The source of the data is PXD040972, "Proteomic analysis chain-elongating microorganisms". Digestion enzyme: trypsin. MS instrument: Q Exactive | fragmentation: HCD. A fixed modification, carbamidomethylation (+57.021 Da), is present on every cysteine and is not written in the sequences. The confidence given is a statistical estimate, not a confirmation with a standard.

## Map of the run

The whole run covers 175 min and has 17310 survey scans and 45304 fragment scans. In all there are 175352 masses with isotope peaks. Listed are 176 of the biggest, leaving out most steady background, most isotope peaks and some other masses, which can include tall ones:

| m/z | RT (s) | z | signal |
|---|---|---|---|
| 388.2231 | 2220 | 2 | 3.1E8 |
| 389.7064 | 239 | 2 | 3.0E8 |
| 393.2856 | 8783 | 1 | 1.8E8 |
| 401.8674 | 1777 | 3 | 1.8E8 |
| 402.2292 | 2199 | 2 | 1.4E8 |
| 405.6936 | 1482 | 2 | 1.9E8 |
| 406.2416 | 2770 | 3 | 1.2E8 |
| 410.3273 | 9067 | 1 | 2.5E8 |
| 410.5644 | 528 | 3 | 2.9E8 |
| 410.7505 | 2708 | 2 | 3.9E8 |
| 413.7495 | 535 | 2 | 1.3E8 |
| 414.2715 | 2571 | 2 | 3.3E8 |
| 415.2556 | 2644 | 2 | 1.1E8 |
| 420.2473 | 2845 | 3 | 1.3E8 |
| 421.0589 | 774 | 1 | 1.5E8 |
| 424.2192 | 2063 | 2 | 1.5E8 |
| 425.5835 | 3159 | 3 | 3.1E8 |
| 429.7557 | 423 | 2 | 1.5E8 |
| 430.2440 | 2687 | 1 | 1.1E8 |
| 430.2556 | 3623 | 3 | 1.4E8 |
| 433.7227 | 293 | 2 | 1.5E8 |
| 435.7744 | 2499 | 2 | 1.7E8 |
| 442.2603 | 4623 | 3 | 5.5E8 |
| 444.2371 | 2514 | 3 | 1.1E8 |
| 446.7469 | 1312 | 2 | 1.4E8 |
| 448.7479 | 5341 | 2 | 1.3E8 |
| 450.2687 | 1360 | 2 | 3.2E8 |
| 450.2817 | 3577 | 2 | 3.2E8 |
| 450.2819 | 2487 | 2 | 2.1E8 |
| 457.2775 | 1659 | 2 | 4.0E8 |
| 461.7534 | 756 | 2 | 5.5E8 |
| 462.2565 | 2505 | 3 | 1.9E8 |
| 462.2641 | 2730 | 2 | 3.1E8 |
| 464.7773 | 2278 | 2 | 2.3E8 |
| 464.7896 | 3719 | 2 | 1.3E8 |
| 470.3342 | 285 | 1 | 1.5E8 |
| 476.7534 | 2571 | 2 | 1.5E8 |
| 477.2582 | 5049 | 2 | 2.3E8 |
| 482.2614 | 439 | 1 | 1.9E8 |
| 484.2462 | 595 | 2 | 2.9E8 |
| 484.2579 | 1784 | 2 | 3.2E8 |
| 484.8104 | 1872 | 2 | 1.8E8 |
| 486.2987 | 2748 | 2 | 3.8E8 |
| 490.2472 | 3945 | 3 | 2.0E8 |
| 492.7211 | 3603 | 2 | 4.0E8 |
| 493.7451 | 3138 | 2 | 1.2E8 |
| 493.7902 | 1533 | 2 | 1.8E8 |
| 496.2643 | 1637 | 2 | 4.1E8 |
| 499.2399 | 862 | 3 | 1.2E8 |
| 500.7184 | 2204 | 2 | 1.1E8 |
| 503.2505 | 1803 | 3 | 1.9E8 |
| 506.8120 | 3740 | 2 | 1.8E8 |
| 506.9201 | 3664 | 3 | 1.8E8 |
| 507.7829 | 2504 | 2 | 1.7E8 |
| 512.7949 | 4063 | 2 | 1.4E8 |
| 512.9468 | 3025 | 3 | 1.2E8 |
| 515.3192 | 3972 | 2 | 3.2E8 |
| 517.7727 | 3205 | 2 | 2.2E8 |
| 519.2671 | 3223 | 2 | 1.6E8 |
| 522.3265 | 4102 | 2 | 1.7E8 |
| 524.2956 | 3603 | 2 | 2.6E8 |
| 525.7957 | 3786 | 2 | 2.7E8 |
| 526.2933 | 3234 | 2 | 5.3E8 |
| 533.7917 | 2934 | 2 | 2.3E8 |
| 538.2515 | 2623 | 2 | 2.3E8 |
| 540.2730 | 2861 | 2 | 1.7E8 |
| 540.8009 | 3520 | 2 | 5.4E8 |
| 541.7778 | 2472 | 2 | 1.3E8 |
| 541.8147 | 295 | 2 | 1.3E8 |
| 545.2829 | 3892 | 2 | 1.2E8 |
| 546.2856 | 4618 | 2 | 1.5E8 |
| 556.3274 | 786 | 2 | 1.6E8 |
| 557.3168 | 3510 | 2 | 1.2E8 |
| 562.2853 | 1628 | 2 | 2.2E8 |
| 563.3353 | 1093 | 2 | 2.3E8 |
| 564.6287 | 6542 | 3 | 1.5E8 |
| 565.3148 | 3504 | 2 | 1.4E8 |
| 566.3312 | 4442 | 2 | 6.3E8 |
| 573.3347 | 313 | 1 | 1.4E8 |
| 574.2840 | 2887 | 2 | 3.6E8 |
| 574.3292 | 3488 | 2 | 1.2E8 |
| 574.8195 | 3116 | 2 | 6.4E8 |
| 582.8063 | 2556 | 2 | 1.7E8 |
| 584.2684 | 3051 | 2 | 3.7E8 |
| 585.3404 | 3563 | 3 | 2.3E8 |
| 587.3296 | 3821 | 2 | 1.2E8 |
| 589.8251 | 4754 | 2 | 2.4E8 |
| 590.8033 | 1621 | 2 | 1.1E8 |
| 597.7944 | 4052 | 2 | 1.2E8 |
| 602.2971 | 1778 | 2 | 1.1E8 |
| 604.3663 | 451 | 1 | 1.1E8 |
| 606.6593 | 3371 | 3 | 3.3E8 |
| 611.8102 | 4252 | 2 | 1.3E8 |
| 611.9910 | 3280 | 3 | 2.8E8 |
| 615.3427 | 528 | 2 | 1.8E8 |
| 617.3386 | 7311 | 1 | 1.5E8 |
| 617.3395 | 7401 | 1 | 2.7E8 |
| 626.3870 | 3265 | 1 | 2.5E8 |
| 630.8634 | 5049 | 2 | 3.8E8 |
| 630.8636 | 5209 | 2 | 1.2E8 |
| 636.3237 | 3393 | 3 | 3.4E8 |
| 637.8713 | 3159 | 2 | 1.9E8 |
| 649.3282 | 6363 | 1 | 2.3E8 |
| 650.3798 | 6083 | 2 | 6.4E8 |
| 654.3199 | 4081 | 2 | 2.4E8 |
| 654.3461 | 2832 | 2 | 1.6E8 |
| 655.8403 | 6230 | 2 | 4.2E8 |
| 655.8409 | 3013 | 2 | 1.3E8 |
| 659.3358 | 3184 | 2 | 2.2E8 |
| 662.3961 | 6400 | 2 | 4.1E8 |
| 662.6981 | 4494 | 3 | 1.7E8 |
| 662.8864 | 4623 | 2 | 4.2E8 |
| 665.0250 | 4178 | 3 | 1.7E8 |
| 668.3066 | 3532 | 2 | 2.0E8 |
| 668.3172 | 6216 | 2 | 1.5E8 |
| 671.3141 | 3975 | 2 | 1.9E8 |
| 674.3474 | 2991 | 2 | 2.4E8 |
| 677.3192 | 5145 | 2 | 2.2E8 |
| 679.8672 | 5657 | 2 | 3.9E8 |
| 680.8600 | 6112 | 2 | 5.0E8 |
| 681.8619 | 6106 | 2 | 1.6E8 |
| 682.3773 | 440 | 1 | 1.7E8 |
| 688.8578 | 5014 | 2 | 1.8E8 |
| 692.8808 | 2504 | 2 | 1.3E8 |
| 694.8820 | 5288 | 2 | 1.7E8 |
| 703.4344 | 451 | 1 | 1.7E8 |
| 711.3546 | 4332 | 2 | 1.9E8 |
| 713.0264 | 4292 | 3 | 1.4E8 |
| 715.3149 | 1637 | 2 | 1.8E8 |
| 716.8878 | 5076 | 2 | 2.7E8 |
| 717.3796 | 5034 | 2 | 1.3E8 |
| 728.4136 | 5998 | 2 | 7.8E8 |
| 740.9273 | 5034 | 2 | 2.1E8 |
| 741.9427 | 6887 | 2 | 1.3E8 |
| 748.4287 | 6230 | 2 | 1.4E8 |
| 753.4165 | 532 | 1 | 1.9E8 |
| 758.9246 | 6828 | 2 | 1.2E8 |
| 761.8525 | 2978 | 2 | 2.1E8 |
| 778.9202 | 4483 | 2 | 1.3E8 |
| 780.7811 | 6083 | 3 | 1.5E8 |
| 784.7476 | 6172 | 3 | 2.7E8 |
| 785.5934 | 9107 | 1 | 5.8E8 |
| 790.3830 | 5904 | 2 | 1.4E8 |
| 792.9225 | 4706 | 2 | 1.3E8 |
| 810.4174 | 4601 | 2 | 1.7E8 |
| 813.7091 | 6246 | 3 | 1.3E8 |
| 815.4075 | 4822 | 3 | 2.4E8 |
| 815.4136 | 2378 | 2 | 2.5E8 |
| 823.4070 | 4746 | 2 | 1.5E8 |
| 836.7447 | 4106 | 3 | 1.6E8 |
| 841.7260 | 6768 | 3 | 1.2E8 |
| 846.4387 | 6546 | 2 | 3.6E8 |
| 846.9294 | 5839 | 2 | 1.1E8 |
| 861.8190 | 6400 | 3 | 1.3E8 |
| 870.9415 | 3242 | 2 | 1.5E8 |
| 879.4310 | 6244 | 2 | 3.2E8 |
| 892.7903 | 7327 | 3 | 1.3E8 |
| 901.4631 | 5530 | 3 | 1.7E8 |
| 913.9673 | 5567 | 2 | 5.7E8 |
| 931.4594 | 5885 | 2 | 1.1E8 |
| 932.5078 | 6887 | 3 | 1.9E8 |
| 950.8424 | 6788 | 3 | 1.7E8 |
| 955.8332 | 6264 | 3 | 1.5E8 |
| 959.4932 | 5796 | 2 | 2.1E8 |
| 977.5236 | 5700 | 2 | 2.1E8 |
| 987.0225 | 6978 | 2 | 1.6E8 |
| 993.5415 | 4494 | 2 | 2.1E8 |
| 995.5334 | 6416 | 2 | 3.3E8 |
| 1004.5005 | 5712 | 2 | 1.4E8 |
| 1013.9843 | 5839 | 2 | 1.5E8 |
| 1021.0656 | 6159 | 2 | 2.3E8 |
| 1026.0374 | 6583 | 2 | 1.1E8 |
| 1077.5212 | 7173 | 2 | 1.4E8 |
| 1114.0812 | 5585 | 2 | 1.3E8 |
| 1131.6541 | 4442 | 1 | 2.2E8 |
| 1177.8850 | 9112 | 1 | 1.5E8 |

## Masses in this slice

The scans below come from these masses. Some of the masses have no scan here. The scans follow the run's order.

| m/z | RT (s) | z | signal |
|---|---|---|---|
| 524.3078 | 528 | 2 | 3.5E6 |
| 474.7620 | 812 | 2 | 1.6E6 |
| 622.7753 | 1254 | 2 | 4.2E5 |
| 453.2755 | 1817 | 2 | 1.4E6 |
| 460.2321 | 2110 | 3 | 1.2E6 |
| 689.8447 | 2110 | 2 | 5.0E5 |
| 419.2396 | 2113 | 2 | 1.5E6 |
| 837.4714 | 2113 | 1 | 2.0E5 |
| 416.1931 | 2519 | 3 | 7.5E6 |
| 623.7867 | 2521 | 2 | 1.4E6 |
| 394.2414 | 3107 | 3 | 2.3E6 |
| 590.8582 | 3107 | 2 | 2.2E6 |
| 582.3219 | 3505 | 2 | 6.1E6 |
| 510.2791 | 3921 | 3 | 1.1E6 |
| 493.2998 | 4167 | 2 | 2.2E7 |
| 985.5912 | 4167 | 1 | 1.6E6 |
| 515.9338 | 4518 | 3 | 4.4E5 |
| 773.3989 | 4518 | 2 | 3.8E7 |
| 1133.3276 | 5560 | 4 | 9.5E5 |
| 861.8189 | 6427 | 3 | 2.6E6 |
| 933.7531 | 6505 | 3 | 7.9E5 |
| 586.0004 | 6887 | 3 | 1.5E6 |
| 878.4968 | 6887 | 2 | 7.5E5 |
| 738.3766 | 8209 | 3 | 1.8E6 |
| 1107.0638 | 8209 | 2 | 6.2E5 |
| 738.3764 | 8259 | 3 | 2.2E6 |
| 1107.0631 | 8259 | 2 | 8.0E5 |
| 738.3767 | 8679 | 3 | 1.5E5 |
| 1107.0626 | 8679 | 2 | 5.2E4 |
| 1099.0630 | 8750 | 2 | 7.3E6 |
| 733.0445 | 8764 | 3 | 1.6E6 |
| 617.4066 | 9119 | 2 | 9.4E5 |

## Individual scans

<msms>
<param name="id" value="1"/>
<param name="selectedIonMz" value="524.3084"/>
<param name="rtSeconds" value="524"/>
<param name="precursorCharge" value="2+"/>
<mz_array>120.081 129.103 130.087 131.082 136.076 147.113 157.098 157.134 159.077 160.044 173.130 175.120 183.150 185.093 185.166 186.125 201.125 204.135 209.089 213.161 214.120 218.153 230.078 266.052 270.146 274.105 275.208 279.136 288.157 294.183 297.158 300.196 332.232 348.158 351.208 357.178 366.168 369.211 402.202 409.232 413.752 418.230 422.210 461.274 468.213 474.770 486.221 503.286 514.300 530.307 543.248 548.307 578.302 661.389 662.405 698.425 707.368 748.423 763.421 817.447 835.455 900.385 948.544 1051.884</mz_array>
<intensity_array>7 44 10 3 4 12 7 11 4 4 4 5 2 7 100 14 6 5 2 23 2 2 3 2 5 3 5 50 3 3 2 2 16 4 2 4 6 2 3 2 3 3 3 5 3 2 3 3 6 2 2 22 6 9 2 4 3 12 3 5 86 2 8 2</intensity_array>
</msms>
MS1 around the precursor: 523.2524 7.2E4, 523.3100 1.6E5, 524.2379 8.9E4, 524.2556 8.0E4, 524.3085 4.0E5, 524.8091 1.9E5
Call: VISSISEGKK (near certain)
Annotation: 147.113: y1; 275.208: y2; 332.232: y3; 461.274: y4; 548.307: y5; 661.389: y6; 748.423: y7; 835.455: y8; 418.230: y8^2; 948.544: y9; 474.770: y9^2; 213.161: b2; 300.196: b3; 129.103: y1-H2O; 130.087: y1-NH3; 817.447: y8-H2O; 409.232: y8-H2O^2; 369.211: b4-H2O; 185.166: a2; 173.130: int IS-CO; 186.125: int GK; 201.125: int IS; 270.146: int ISS-H2O; 274.105: int SEG; 288.157: int ISS; 402.202: int SEGK

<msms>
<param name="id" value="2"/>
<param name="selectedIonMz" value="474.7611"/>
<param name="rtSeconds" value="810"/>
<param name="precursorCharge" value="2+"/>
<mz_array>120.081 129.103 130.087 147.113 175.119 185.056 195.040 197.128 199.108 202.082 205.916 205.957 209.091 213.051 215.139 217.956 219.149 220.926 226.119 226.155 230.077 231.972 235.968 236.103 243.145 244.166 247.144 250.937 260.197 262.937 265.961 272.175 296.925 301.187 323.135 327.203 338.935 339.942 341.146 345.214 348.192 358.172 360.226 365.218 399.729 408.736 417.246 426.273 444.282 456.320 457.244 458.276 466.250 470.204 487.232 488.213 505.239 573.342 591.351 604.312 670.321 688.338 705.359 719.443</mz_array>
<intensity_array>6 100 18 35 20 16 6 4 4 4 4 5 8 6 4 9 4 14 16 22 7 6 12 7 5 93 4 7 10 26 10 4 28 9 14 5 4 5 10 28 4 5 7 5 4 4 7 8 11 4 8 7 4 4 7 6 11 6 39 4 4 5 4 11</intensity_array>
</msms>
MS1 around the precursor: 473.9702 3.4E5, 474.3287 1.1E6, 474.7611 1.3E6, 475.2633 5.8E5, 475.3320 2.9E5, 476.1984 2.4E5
Call: DNKFVTPK (near certain)
Annotation: 147.113: y1; 244.166: y2; 345.214: y3; 444.282: y4; 591.351: y5; 719.443: y6; 360.226: y6^2; 417.246: y7^2; 230.077: b2; 358.172: b3; 505.239: b4; 604.312: b5; 705.359: b6; 129.103: y1-H2O; 130.087: y1-NH3; 226.155: y2-H2O; 327.203: y3-H2O; 426.273: y4-H2O; 573.342: y5-H2O; 408.736: y7-NH3^2; 213.051: b2-NH3; 341.146: b3-NH3; 487.232: b4-H2O; 488.213: b4-NH3; 688.338: b6-NH3; 202.082: a2; 466.250: p-NH3^2; 199.108: int TP; 219.149: int FV-CO; 243.145: int NK; 247.144: int FV; 348.192: int FVT; 120.081: Imm-F

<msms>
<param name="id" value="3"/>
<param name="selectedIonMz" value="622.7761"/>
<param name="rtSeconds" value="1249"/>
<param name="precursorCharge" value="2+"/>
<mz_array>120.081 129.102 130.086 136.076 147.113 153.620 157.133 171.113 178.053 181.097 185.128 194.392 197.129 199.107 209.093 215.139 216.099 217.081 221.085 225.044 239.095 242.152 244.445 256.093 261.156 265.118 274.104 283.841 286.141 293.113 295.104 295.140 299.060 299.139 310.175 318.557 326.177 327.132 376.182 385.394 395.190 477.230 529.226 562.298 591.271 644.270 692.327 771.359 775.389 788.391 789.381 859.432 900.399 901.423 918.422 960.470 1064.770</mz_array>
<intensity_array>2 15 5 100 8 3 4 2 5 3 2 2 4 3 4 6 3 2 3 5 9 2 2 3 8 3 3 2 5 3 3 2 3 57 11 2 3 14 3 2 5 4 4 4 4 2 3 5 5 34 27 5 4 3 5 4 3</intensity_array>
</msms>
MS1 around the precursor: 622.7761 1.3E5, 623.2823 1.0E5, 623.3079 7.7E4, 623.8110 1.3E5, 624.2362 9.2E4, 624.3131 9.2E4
Call: YYEPTNTDNK (near certain)
Annotation: 147.113: y1; 261.156: y2; 376.182: y3; 477.230: y4; 591.271: y5; 692.327: y6; 789.381: y7; 395.190: y7^2; 918.422: y8; 327.132: b2; 129.102: y1-H2O; 130.086: y1-NH3; 771.359: y7-H2O; 900.399: y8-H2O; 299.139: a2; 171.113: int PT-CO; 181.097: int PT-H2O; 199.107: int PT; 216.099: int TN; 217.081: int TD; 265.118: int YE-CO; 293.113: int YE; 529.226: int PTNTD; 136.076: Imm-Y

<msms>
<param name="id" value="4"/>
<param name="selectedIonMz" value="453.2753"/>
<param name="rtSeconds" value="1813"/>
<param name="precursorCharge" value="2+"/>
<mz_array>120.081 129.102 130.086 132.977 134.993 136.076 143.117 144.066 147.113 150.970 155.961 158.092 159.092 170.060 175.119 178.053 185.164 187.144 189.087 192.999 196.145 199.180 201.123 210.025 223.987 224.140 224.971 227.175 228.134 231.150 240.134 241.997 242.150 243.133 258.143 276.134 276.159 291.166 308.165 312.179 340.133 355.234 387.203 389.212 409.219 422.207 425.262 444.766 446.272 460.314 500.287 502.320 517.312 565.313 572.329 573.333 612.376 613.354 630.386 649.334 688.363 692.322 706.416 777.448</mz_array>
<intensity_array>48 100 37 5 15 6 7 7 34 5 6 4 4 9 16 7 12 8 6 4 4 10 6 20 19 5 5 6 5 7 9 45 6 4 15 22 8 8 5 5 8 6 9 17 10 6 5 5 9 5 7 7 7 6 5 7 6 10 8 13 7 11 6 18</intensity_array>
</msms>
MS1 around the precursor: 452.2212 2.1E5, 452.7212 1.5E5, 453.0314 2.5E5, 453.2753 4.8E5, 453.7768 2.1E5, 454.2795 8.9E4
Call: KFQLLEK (near certain)
Annotation: 147.113: y1; 276.159: y2; 502.320: y4; 777.448: y6; 517.312: b4; 630.386: b5; 129.102: y1-H2O; 130.086: y1-NH3; 258.143: y2-H2O; 613.354: y5-NH3; 387.203: b3-NH3; 500.287: b4-NH3; 612.376: b5-H2O; 444.766: p-NH3^2; 355.234: int QLL; 120.081: Imm-F

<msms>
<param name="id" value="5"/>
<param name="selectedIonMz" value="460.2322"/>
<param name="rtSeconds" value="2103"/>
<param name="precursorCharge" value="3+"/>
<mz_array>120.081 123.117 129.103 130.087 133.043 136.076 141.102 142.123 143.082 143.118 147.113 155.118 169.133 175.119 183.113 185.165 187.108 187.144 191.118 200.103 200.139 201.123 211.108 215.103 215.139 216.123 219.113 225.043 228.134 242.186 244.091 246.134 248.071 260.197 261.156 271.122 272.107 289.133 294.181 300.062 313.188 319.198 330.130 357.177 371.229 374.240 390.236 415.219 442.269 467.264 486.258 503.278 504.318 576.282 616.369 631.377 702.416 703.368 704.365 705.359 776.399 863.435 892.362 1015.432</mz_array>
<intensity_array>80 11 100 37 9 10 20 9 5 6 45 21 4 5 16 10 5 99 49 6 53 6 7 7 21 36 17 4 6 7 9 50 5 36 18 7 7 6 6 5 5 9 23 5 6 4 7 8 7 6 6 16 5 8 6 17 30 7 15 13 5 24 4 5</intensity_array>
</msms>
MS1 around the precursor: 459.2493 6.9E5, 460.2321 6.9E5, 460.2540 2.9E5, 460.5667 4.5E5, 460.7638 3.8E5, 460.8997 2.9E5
Call: NICKSCLNELK (near certain)
Annotation: 147.113: y1; 260.197: y2; 503.278: y4; 616.369: y5; 776.399: y6; 863.435: y7; 576.282: y9^2; 228.134: b2; 129.103: y1-H2O; 130.087: y1-NH3; 242.186: y2-H2O; 371.229: y3-H2O; 486.258: y4-NH3; 211.108: b2-NH3; 200.139: a2; 357.177: int LNE; 133.043: Imm-C(cam)

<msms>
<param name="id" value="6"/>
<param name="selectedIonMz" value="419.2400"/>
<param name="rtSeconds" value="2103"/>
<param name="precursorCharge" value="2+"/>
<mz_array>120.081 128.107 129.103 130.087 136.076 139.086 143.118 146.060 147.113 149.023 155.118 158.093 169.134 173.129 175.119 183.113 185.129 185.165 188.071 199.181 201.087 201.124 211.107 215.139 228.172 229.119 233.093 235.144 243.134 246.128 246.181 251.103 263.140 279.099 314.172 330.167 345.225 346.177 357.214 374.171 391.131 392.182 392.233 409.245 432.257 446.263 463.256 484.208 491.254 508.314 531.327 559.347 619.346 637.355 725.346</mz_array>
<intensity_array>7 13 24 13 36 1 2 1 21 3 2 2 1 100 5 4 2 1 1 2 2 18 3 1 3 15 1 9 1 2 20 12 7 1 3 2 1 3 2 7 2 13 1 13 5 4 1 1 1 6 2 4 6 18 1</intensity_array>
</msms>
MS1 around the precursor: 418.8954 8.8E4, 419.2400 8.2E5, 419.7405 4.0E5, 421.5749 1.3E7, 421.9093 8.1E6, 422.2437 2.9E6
Call: SIEVYVK (near certain)
Annotation: 147.113: y1; 246.181: y2; 409.245: y3; 508.314: y4; 637.355: y5; 201.124: b2; 330.167: b3; 129.103: y1-H2O; 130.087: y1-NH3; 228.172: y2-H2O; 619.346: y5-H2O; 183.113: b2-H2O; 173.129: a2; 211.107: int EV-H2O; 215.139: int IE-CO; 229.119: int EV; 235.144: int VY-CO; 243.134: int IE; 263.140: int VY; 374.171: int EVY-H2O; 392.182: int EVY; 491.254: int EVYV; 136.076: Imm-Y

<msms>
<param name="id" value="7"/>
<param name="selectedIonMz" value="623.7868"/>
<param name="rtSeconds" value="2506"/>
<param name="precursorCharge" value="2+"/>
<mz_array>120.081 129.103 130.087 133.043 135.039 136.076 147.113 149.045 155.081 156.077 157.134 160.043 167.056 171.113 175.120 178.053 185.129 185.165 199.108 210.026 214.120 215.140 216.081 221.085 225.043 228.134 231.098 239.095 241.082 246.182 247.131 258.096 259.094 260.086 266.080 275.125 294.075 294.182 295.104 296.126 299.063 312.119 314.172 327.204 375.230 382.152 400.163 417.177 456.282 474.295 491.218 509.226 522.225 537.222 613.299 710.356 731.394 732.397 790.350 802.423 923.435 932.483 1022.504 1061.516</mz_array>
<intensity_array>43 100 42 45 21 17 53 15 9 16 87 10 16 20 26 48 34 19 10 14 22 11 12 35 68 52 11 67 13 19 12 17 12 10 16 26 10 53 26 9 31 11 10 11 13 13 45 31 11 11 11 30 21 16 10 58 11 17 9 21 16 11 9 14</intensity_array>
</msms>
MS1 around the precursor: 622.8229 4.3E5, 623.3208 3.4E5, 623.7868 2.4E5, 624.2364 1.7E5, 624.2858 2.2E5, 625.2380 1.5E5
Call: FDHHPGFDFK (near certain)
Annotation: 147.113: y1; 294.182: y2; 613.299: y5; 710.356: y6; 400.163: b3; 537.222: b4; 129.103: y1-H2O; 130.087: y1-NH3; 382.152: b3-H2O; 509.226: a4; 417.177: int PGFD; 120.081: Imm-F

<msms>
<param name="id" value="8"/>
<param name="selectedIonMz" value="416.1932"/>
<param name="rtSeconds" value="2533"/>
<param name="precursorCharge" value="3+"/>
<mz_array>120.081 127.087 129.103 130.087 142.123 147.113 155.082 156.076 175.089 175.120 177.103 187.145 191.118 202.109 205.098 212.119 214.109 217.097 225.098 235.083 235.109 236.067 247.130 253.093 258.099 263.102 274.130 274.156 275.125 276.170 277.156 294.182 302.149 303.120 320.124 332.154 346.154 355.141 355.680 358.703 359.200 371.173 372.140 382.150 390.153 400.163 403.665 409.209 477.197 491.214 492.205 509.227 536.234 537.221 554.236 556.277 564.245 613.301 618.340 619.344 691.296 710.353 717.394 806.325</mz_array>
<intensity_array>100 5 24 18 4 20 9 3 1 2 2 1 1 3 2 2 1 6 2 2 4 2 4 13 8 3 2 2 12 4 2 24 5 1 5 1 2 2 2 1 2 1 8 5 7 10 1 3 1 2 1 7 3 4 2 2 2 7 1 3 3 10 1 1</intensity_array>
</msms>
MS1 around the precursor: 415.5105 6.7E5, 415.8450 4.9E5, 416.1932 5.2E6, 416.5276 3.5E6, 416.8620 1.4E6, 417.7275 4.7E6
Same neutral mass as scan 7, in a different charge state and at about the same time. Shared peaks include that scan's b3, b4, y1, y2, y5 and y6.
Call: FDHHPGFDFK (near certain)
Annotation: 147.113: y1; 294.182: y2; 409.209: y3; 556.277: y4; 613.301: y5; 710.353: y6; 355.680: y6^2; 263.102: b2; 400.163: b3; 537.221: b4; 691.296: b6; 346.154: b6^2; 477.197: b8^2; 129.103: y1-H2O; 130.087: y1-NH3; 276.170: y2-H2O; 277.156: y2-NH3; 382.150: b3-H2O; 235.109: a2; 509.227: a4; 127.087: int PG-CO; 155.082: int PG; 177.103: int GF-CO; 205.098: int GF; 225.098: int DH-CO; 247.130: int HH-CO; 253.093: int DH; 275.125: int HH; 302.149: int PGF; 320.124: int GFD; 390.153: int DHH; 564.245: int PGFDF; 120.081: Imm-F

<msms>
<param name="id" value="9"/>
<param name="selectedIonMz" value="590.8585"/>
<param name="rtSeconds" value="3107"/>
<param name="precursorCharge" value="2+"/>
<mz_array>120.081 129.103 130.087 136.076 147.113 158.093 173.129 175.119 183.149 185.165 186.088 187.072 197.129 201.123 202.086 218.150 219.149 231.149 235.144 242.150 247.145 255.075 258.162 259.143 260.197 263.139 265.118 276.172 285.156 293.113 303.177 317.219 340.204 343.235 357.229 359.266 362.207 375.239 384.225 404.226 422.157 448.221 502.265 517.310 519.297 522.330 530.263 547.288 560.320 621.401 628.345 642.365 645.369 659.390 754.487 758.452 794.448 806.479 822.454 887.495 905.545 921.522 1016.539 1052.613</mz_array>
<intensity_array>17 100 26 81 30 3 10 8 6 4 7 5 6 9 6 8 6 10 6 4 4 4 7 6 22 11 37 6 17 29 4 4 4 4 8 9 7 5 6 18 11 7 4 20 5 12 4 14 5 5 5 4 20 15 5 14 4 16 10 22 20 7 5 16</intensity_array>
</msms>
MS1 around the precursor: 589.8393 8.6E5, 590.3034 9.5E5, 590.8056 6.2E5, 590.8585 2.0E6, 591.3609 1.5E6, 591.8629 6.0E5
Call: KFVGQVYVLK (near certain)
Annotation: 147.113: y1; 260.197: y2; 359.266: y3; 522.330: y4; 621.401: y5; 806.479: y7; 905.545: y8; 1052.613: y9; 276.172: b2; 375.239: b3; 560.320: b5; 659.390: b6; 822.454: b7; 921.522: b8; 129.103: y1-H2O; 130.087: y1-NH3; 258.162: b2-H2O; 259.143: b2-NH3; 357.229: b3-H2O; 642.365: b6-NH3; 158.093: int GQ-CO; 186.088: int GQ; 219.149: int FV-CO; 235.144: int VY-CO; 247.145: int FV; 263.139: int VY; 285.156: int VGQ; 362.207: int VYV; 384.225: int VGQV; 448.221: int GQVY; 120.081: Imm-F; 136.076: Imm-Y

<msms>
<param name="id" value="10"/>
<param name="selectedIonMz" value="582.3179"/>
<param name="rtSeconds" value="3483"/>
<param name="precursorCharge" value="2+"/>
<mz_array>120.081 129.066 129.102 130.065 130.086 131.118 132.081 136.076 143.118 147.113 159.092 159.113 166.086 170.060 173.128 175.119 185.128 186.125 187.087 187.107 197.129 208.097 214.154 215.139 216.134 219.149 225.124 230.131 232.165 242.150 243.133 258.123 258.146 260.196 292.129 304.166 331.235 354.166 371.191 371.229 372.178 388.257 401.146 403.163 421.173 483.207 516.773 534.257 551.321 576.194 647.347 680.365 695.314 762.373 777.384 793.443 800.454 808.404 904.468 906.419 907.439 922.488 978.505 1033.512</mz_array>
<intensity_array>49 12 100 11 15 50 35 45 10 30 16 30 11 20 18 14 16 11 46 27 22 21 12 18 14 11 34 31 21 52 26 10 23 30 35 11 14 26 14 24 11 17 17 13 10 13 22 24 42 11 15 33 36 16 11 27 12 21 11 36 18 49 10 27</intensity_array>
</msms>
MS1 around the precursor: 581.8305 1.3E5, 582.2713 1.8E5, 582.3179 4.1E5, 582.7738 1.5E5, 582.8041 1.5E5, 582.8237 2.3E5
Call: IQELEYQLK (near certain)
Annotation: 147.113: y1; 260.196: y2; 388.257: y3; 551.321: y4; 680.365: y5; 793.443: y6; 922.488: y7; 242.150: b2; 371.191: b3; 129.102: y1-H2O; 130.086: y1-NH3; 371.229: y3-NH3; 904.468: y7-H2O; 1033.512: y8-NH3; 516.773: y8-H2O^2; 225.124: b2-NH3; 354.166: b3-NH3; 214.154: a2; 372.178: int ELE; 403.163: int EYQ-H2O; 421.173: int EYQ; 534.257: int LEYQ; 136.076: Imm-Y

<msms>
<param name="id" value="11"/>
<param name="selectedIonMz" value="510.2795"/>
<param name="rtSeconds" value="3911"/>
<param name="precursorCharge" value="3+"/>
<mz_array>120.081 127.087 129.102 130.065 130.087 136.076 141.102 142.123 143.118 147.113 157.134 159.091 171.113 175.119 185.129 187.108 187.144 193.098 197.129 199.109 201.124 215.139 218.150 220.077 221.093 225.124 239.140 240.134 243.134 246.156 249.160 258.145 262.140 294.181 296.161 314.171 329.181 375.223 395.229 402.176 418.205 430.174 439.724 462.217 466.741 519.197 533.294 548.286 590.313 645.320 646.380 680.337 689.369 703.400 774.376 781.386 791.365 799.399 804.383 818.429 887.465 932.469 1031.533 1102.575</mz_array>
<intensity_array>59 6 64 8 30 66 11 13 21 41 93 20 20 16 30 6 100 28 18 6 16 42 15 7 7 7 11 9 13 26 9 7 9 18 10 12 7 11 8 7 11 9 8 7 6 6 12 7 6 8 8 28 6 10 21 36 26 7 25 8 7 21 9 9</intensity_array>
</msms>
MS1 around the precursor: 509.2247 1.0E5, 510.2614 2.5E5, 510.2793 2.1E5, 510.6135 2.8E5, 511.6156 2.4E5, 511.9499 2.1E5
Call: AIELAVNDLKDEAK (near certain)
Annotation: 147.113: y1; 218.150: y2; 462.217: y4; 590.313: y5; 703.400: y6; 818.429: y7; 932.469: y8; 466.741: y8^2; 1031.533: y9; 1102.575: y10; 185.129: b2; 314.171: b3; 129.102: y1-H2O; 130.087: y1-NH3; 201.124: y2-NH3; 329.181: y3-H2O; 296.161: b3-H2O; 157.134: a2

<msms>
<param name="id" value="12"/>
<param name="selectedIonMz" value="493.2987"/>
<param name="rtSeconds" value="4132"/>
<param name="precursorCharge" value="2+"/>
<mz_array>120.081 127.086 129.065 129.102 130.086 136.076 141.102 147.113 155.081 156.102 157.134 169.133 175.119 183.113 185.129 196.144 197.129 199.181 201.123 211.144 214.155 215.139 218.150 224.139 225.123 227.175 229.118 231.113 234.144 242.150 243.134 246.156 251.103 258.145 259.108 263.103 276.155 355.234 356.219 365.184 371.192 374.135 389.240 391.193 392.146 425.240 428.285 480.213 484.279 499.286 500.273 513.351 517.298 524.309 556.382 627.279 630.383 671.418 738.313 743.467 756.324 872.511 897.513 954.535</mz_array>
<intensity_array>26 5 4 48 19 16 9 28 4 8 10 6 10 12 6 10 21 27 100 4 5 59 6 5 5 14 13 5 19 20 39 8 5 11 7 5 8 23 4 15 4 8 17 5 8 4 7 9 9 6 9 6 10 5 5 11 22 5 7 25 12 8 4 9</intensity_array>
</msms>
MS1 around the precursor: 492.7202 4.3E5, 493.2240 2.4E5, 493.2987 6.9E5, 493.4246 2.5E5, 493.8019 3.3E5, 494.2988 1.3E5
Call: LEILQIEK (near certain)
Annotation: 147.113: y1; 276.155: y2; 389.240: y3; 517.298: y4; 630.383: y5; 743.467: y6; 872.511: y7; 243.134: b2; 356.219: b3; 129.102: y1-H2O; 130.086: y1-NH3; 258.145: y2-H2O; 499.286: y4-H2O; 500.273: y4-NH3; 225.123: b2-H2O; 215.139: a2; 355.234: int ILQ; 371.192: int QIE; 484.279: int EILQ

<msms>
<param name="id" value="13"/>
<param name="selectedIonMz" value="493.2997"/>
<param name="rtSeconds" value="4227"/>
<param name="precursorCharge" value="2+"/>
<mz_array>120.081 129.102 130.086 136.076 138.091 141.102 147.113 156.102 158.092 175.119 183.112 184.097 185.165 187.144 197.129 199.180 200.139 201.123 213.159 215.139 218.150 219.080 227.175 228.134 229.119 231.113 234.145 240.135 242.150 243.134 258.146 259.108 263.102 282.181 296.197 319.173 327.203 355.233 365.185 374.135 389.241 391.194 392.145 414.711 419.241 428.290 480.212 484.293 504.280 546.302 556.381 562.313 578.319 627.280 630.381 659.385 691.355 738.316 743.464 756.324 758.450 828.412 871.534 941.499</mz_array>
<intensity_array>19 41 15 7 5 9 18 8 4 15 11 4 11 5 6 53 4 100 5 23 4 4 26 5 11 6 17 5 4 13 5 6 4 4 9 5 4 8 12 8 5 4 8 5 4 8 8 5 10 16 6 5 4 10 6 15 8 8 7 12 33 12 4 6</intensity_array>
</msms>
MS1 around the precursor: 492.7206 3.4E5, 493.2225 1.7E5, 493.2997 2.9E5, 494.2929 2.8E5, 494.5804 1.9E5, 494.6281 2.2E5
The same precursor as scan 12, but 2 min later. The peaks in common include that scan's b2, y1, y3, y5 and y6.
Call: LEILQIEK (likely)
Annotation: 147.113: y1; 389.241: y3; 630.381: y5; 743.464: y6; 243.134: b2; 129.102: y1-H2O; 130.086: y1-NH3; 258.146: y2-H2O; 215.139: a2; 484.293: p-H2O^2
Probable second peptide in the scan: ILVTLLHEMQKR [z=3] - 175.119: y1; 227.175: b2; 562.313: y4; 691.355: y5; 828.412: y6; 941.499: y7

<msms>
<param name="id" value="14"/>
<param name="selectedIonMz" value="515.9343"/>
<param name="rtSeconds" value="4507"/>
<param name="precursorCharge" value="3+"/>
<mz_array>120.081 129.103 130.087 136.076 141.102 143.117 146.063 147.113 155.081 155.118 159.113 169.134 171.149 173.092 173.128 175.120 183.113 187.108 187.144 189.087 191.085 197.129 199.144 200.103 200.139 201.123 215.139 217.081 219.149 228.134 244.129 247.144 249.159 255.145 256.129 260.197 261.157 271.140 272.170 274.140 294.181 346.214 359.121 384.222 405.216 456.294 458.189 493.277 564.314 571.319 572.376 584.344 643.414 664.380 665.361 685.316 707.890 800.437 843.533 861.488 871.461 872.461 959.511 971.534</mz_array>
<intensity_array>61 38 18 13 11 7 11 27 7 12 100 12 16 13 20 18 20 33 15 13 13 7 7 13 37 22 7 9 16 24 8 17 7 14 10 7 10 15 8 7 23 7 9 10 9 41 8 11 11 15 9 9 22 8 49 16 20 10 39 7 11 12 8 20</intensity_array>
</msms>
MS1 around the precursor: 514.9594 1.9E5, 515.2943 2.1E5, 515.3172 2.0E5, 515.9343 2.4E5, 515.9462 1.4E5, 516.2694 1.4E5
Call: INVDENPVTAAQFK (near certain)
Annotation: 147.113: y1; 294.181: y2; 493.277: y4; 247.144: y4^2; 564.314: y5; 665.361: y6; 861.488: y8; 228.134: b2; 685.316: b6; 129.103: y1-H2O; 130.087: y1-NH3; 405.216: y3-NH3; 200.139: a2; 244.129: int TAA; 271.140: int AAQ; 359.121: int DEN; 458.189: int NVDE; 120.081: Imm-F

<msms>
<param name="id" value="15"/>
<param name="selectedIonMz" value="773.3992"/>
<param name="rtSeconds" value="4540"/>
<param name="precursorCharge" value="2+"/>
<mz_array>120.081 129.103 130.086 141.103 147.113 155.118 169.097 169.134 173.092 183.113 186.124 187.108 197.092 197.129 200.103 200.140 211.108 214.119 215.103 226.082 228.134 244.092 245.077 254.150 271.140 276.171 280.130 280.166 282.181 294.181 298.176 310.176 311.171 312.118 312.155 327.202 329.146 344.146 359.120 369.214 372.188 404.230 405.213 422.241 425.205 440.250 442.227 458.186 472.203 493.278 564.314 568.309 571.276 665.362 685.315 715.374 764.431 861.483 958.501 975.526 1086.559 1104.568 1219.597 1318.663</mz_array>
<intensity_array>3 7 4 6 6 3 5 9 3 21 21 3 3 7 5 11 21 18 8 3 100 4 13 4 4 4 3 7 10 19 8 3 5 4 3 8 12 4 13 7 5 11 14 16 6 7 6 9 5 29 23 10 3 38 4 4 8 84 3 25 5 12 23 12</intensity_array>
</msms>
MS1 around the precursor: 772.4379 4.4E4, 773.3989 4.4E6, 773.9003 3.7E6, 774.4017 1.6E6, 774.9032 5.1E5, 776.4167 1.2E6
Same neutral mass as scan 14, in a different charge state. Recurring here: scan 14's b2, b6, y1, y2, y4, y5, y6 and y8.
Call: INVDENPVTAAQFK (near certain)
Annotation: 147.113: y1; 294.181: y2; 422.241: y3; 493.278: y4; 564.314: y5; 665.362: y6; 764.431: y7; 861.483: y8; 975.526: y9; 1104.568: y10; 1219.597: y11; 1318.663: y12; 228.134: b2; 327.202: b3; 442.227: b4; 571.276: b5; 685.315: b6; 129.103: y1-H2O; 130.086: y1-NH3; 276.171: y2-H2O; 404.230: y3-H2O; 405.213: y3-NH3; 958.501: y9-NH3; 1086.559: y10-H2O; 211.108: b2-NH3; 310.176: b3-NH3; 425.205: b4-NH3; 200.140: a2; 169.134: int PV-CO; 173.092: int TA; 186.124: int NV-CO; 187.108: int VD-CO; 197.129: int PV; 200.103: int AQ; 214.119: int NV; 215.103: int VD; 226.082: int EN-H2O; 244.092: int EN; 245.077: int DE; 271.140: int AAQ; 280.166: int PVT-H2O; 298.176: int PVT; 311.171: int NPV; 329.146: int NVD; 344.146: int VDE; 359.120: int DEN; 369.214: int PVTA; 372.188: int TAAQ; 440.250: int PVTAA; 458.186: int NVDE; 568.309: int PVTAAQ; 120.081: Imm-F

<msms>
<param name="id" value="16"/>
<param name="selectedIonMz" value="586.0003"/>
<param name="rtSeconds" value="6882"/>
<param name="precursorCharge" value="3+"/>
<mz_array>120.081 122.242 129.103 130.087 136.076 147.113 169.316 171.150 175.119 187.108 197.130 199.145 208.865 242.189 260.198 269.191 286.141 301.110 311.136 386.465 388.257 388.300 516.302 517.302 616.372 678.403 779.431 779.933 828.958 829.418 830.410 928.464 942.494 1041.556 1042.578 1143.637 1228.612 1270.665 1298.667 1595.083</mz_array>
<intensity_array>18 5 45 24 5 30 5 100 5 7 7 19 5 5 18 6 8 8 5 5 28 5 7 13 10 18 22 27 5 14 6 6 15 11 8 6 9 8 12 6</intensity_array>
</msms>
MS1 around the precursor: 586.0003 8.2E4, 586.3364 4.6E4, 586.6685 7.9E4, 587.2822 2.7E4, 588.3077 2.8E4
Call: VVSDDRIIEIVEGALK (near certain)
Annotation: 147.113: y1; 260.198: y2; 388.257: y4; 517.302: y5; 616.372: y6; 678.403: y12^2; 779.431: y14^2; 828.958: y15^2; 199.145: b2; 129.103: y1-H2O; 130.087: y1-NH3; 242.189: y2-H2O; 171.150: a2; 187.108: int VS; 286.141: int VEG; 779.933: y14^2 M+1

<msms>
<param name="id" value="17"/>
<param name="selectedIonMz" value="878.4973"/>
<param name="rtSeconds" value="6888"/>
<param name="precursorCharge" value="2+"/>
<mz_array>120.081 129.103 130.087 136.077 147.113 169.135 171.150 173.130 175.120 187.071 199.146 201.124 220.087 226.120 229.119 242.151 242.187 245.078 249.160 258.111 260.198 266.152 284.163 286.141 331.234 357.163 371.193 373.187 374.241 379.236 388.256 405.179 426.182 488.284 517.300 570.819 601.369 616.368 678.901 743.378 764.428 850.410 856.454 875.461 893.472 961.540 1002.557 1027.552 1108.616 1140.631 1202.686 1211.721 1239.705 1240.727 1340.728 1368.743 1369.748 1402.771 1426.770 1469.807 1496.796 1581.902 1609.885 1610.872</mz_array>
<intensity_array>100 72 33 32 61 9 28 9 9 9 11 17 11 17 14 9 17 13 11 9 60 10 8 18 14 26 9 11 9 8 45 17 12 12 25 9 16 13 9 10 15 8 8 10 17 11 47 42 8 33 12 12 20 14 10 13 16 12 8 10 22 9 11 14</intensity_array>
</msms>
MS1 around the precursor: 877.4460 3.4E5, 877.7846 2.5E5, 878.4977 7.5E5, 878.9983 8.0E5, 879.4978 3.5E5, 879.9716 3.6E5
Same neutral mass as scan 16, at another charge and at about the same time. Shared peaks include that scan's b2, y1, y2, y4, y5 and y6.
Call: VVSDDRIIEIVEGALK (near certain)
Annotation: 147.113: y1; 260.198: y2; 331.234: y3; 388.256: y4; 517.300: y5; 616.368: y6; 199.146: b2; 1027.552: b9; 1140.631: b10; 570.819: b10^2; 1239.705: b11; 1368.743: b12; 1496.796: b14; 1609.885: b15; 129.103: y1-H2O; 130.087: y1-NH3; 242.187: y2-H2O; 171.150: a2; 242.151: int GAL; 258.111: int EGA; 286.141: int VEG; 371.193: int EGAL; 1369.748: b12 M+1

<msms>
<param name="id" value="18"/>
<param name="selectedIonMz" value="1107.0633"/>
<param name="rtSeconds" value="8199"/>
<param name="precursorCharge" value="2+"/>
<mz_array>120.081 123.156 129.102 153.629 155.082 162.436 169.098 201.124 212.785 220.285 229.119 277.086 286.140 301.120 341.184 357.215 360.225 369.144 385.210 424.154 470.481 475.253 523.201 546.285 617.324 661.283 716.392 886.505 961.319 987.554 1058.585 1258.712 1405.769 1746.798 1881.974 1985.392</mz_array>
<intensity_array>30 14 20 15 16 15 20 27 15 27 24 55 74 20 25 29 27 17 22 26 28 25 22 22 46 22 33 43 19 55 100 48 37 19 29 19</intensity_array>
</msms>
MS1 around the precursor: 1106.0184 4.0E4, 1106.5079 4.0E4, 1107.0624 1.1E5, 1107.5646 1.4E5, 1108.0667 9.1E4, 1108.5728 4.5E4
Call: DLGVM[Oxidation]EFFSIATGIVAADAAAK (near certain)
Annotation: 360.225: y4; 475.253: y5; 546.285: y6; 617.324: y7; 716.392: y8; 886.505: y10; 987.554: y11; 1058.585: y12; 1258.712: y14; 1405.769: y15; 229.119: b2; 286.140: b3; 385.210: b4; 661.283: b6; 129.102: y1-H2O; 201.124: a2; 357.215: a4; 277.086: int M[Oxidation]E; 424.154: int M[Oxidation]EF; 120.081: Imm-F

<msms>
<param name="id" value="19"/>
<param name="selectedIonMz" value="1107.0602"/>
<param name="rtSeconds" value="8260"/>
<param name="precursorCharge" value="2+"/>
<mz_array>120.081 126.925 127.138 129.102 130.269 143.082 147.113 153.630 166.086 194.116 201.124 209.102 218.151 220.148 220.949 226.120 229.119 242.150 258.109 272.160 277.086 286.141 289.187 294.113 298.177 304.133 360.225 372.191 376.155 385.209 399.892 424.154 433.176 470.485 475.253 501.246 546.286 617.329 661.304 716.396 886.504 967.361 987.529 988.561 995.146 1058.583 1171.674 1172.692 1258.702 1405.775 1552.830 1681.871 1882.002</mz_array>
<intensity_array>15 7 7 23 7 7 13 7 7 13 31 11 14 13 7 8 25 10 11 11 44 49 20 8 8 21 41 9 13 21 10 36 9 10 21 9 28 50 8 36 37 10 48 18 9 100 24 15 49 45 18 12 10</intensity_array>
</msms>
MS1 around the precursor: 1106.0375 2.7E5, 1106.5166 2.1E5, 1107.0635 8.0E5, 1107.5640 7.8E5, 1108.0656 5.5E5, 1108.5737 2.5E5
Same precursor as scan 18. Shared peaks include scan 18's y5, y6, y7, y8, y10, y12, y14 and y15.
Call: DLGVM[Oxidation]EFFSIATGIVAADAAAK (near certain)
Annotation: 147.113: y1; 218.151: y2; 289.187: y3; 360.225: y4; 475.253: y5; 546.286: y6; 617.329: y7; 716.396: y8; 886.504: y10; 1058.583: y12; 1171.674: y13; 1258.702: y14; 1405.775: y15; 1552.830: y16; 1681.871: y17; 229.119: b2; 286.141: b3; 385.209: b4; 129.102: y1-H2O; 272.160: y3-NH3; 201.124: a2; 143.082: int AA; 242.150: int VAA; 258.109: int AAD; 277.086: int M[Oxidation]E; 304.133: int GVM[Oxidation]; 376.155: int VM[Oxidation]E; 424.154: int M[Oxidation]EF; 433.176: int GVM[Oxidation]E; 120.081: Imm-F

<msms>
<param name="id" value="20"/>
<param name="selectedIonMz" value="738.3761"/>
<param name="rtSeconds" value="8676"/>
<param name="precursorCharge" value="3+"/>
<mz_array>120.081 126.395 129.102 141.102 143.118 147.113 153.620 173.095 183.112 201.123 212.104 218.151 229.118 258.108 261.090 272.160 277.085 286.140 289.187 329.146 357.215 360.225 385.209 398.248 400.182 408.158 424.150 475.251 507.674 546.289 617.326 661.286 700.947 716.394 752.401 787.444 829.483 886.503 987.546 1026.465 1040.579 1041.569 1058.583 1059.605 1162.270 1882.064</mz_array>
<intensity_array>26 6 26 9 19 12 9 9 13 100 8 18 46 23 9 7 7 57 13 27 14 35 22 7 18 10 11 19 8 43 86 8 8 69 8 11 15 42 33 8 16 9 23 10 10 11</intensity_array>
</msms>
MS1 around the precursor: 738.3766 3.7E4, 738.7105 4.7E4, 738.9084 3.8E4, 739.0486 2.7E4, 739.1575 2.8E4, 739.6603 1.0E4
Same neutral mass as scan 19, at another charge, but 7 min later. Recurring here: scan 19's y3, y4, y5, y6, y7, y8, y10 and y12.
Call: DLGVM[Oxidation]EFFSIATGIVAADAAAK (near certain)
Annotation: 147.113: y1; 218.151: y2; 289.187: y3; 360.225: y4; 475.251: y5; 546.289: y6; 617.326: y7; 716.394: y8; 829.483: y9; 886.503: y10; 987.546: y11; 1058.583: y12; 229.118: b2; 286.140: b3; 385.209: b4; 661.286: b6; 129.102: y1-H2O; 272.160: y3-NH3; 1040.579: y12-H2O; 201.123: a2; 357.215: a4; 258.108: int AAD; 277.085: int M[Oxidation]E; 329.146: int AADA; 120.081: Imm-F

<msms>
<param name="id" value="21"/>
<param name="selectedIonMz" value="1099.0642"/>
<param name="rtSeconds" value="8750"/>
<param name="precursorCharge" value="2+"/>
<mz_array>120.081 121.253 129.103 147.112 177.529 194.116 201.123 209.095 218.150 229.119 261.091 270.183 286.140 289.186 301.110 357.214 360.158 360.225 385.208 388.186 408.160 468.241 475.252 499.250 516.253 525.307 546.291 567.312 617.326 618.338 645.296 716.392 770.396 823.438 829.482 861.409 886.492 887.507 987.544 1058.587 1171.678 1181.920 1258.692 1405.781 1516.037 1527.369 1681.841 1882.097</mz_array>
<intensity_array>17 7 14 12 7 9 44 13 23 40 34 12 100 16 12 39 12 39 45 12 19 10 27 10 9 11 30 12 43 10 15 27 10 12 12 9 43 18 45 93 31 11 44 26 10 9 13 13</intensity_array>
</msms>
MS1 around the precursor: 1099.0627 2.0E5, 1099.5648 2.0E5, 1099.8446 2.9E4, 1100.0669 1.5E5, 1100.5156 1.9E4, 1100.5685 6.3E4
Compared with scan 19, this peptide measures about 15.99 Da lighter. Recurring here: scan 19's y6, y7, y8, y10, y12, y13, y14 and y15.
Call: DLGVMEFFSIATGIVAADAAAK (near certain)
Annotation: 147.112: y1; 218.150: y2; 289.186: y3; 360.225: y4; 475.252: y5; 546.291: y6; 617.326: y7; 716.392: y8; 829.482: y9; 886.492: y10; 987.544: y11; 1058.587: y12; 1171.678: y13; 1258.692: y14; 1405.781: y15; 229.119: b2; 286.140: b3; 385.208: b4; 516.253: b5; 645.296: b6; 129.103: y1-H2O; 201.123: a2; 357.214: a4; 261.091: int ME; 270.183: int LGV; 360.158: int VME; 408.160: int MEF; 120.081: Imm-F

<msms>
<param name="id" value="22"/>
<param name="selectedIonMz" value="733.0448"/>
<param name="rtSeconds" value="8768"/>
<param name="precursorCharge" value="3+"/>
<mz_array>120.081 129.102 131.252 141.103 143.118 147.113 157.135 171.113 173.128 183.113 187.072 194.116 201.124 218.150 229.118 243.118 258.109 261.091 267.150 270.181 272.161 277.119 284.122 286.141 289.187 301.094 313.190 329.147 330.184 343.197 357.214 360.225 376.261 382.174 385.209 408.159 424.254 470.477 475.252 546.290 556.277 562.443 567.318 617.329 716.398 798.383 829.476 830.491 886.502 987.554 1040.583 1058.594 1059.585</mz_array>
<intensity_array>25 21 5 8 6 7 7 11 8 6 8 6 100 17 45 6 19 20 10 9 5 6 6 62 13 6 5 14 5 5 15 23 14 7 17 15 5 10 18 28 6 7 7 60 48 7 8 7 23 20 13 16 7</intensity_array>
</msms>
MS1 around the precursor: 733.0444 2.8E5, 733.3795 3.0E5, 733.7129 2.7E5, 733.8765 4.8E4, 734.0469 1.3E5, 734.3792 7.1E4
The same neutral mass as scan 21, at another charge and at about the same time. Shared peaks include that scan's y5, y6, y7, y8, y9, y10, y11 and y12.
Call: DLGVMEFFSIATGIVAADAAAK (near certain)
Annotation: 147.113: y1; 218.150: y2; 289.187: y3; 360.225: y4; 475.252: y5; 546.290: y6; 617.329: y7; 716.398: y8; 829.476: y9; 886.502: y10; 987.554: y11; 1058.594: y12; 229.118: b2; 286.141: b3; 385.209: b4; 129.102: y1-H2O; 272.161: y3-NH3; 343.197: y4-NH3; 1040.583: y12-H2O; 201.124: a2; 357.214: a4; 143.118: int LG-CO; 171.113: int LG; 187.072: int AD; 258.109: int AAD; 261.091: int ME; 270.181: int LGV; 277.119: int EF; 329.147: int AADA; 382.174: int FFS; 408.159: int MEF; 120.081: Imm-F

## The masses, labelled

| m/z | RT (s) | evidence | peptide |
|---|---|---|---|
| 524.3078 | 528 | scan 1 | VISSISEGKK |
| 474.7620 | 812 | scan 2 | DNKFVTPK |
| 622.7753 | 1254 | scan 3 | YYEPTNTDNK |
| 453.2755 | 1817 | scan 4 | KFQLLEK |
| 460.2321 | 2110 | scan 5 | NICKSCLNELK |
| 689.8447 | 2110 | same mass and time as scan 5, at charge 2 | NICKSCLNELK |
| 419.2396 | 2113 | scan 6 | SIEVYVK |
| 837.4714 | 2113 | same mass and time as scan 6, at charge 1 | SIEVYVK |
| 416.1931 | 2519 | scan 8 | FDHHPGFDFK |
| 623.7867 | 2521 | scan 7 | FDHHPGFDFK |
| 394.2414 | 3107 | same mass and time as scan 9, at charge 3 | KFVGQVYVLK |
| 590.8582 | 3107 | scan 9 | KFVGQVYVLK |
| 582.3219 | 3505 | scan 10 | IQELEYQLK |
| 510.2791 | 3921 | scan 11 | AIELAVNDLKDEAK |
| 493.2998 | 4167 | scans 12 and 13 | LEILQIEK |
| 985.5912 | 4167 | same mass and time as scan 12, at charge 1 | LEILQIEK |
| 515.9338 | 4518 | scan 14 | INVDENPVTAAQFK |
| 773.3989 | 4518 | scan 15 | INVDENPVTAAQFK |
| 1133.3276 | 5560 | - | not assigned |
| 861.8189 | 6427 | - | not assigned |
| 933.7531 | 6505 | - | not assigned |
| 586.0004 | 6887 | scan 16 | VVSDDRIIEIVEGALK |
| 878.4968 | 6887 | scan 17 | VVSDDRIIEIVEGALK |
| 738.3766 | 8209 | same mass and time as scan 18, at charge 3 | DLGVM[Oxidation]EFFSIATGIVAADAAAK |
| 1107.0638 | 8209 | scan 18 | DLGVM[Oxidation]EFFSIATGIVAADAAAK |
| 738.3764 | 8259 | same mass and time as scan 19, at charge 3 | DLGVM[Oxidation]EFFSIATGIVAADAAAK |
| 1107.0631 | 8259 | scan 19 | DLGVM[Oxidation]EFFSIATGIVAADAAAK |
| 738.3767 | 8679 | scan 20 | DLGVM[Oxidation]EFFSIATGIVAADAAAK |
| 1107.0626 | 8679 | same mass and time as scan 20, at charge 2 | DLGVM[Oxidation]EFFSIATGIVAADAAAK |
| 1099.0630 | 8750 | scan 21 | DLGVMEFFSIATGIVAADAAAK |
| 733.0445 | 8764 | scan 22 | DLGVMEFFSIATGIVAADAAAK |
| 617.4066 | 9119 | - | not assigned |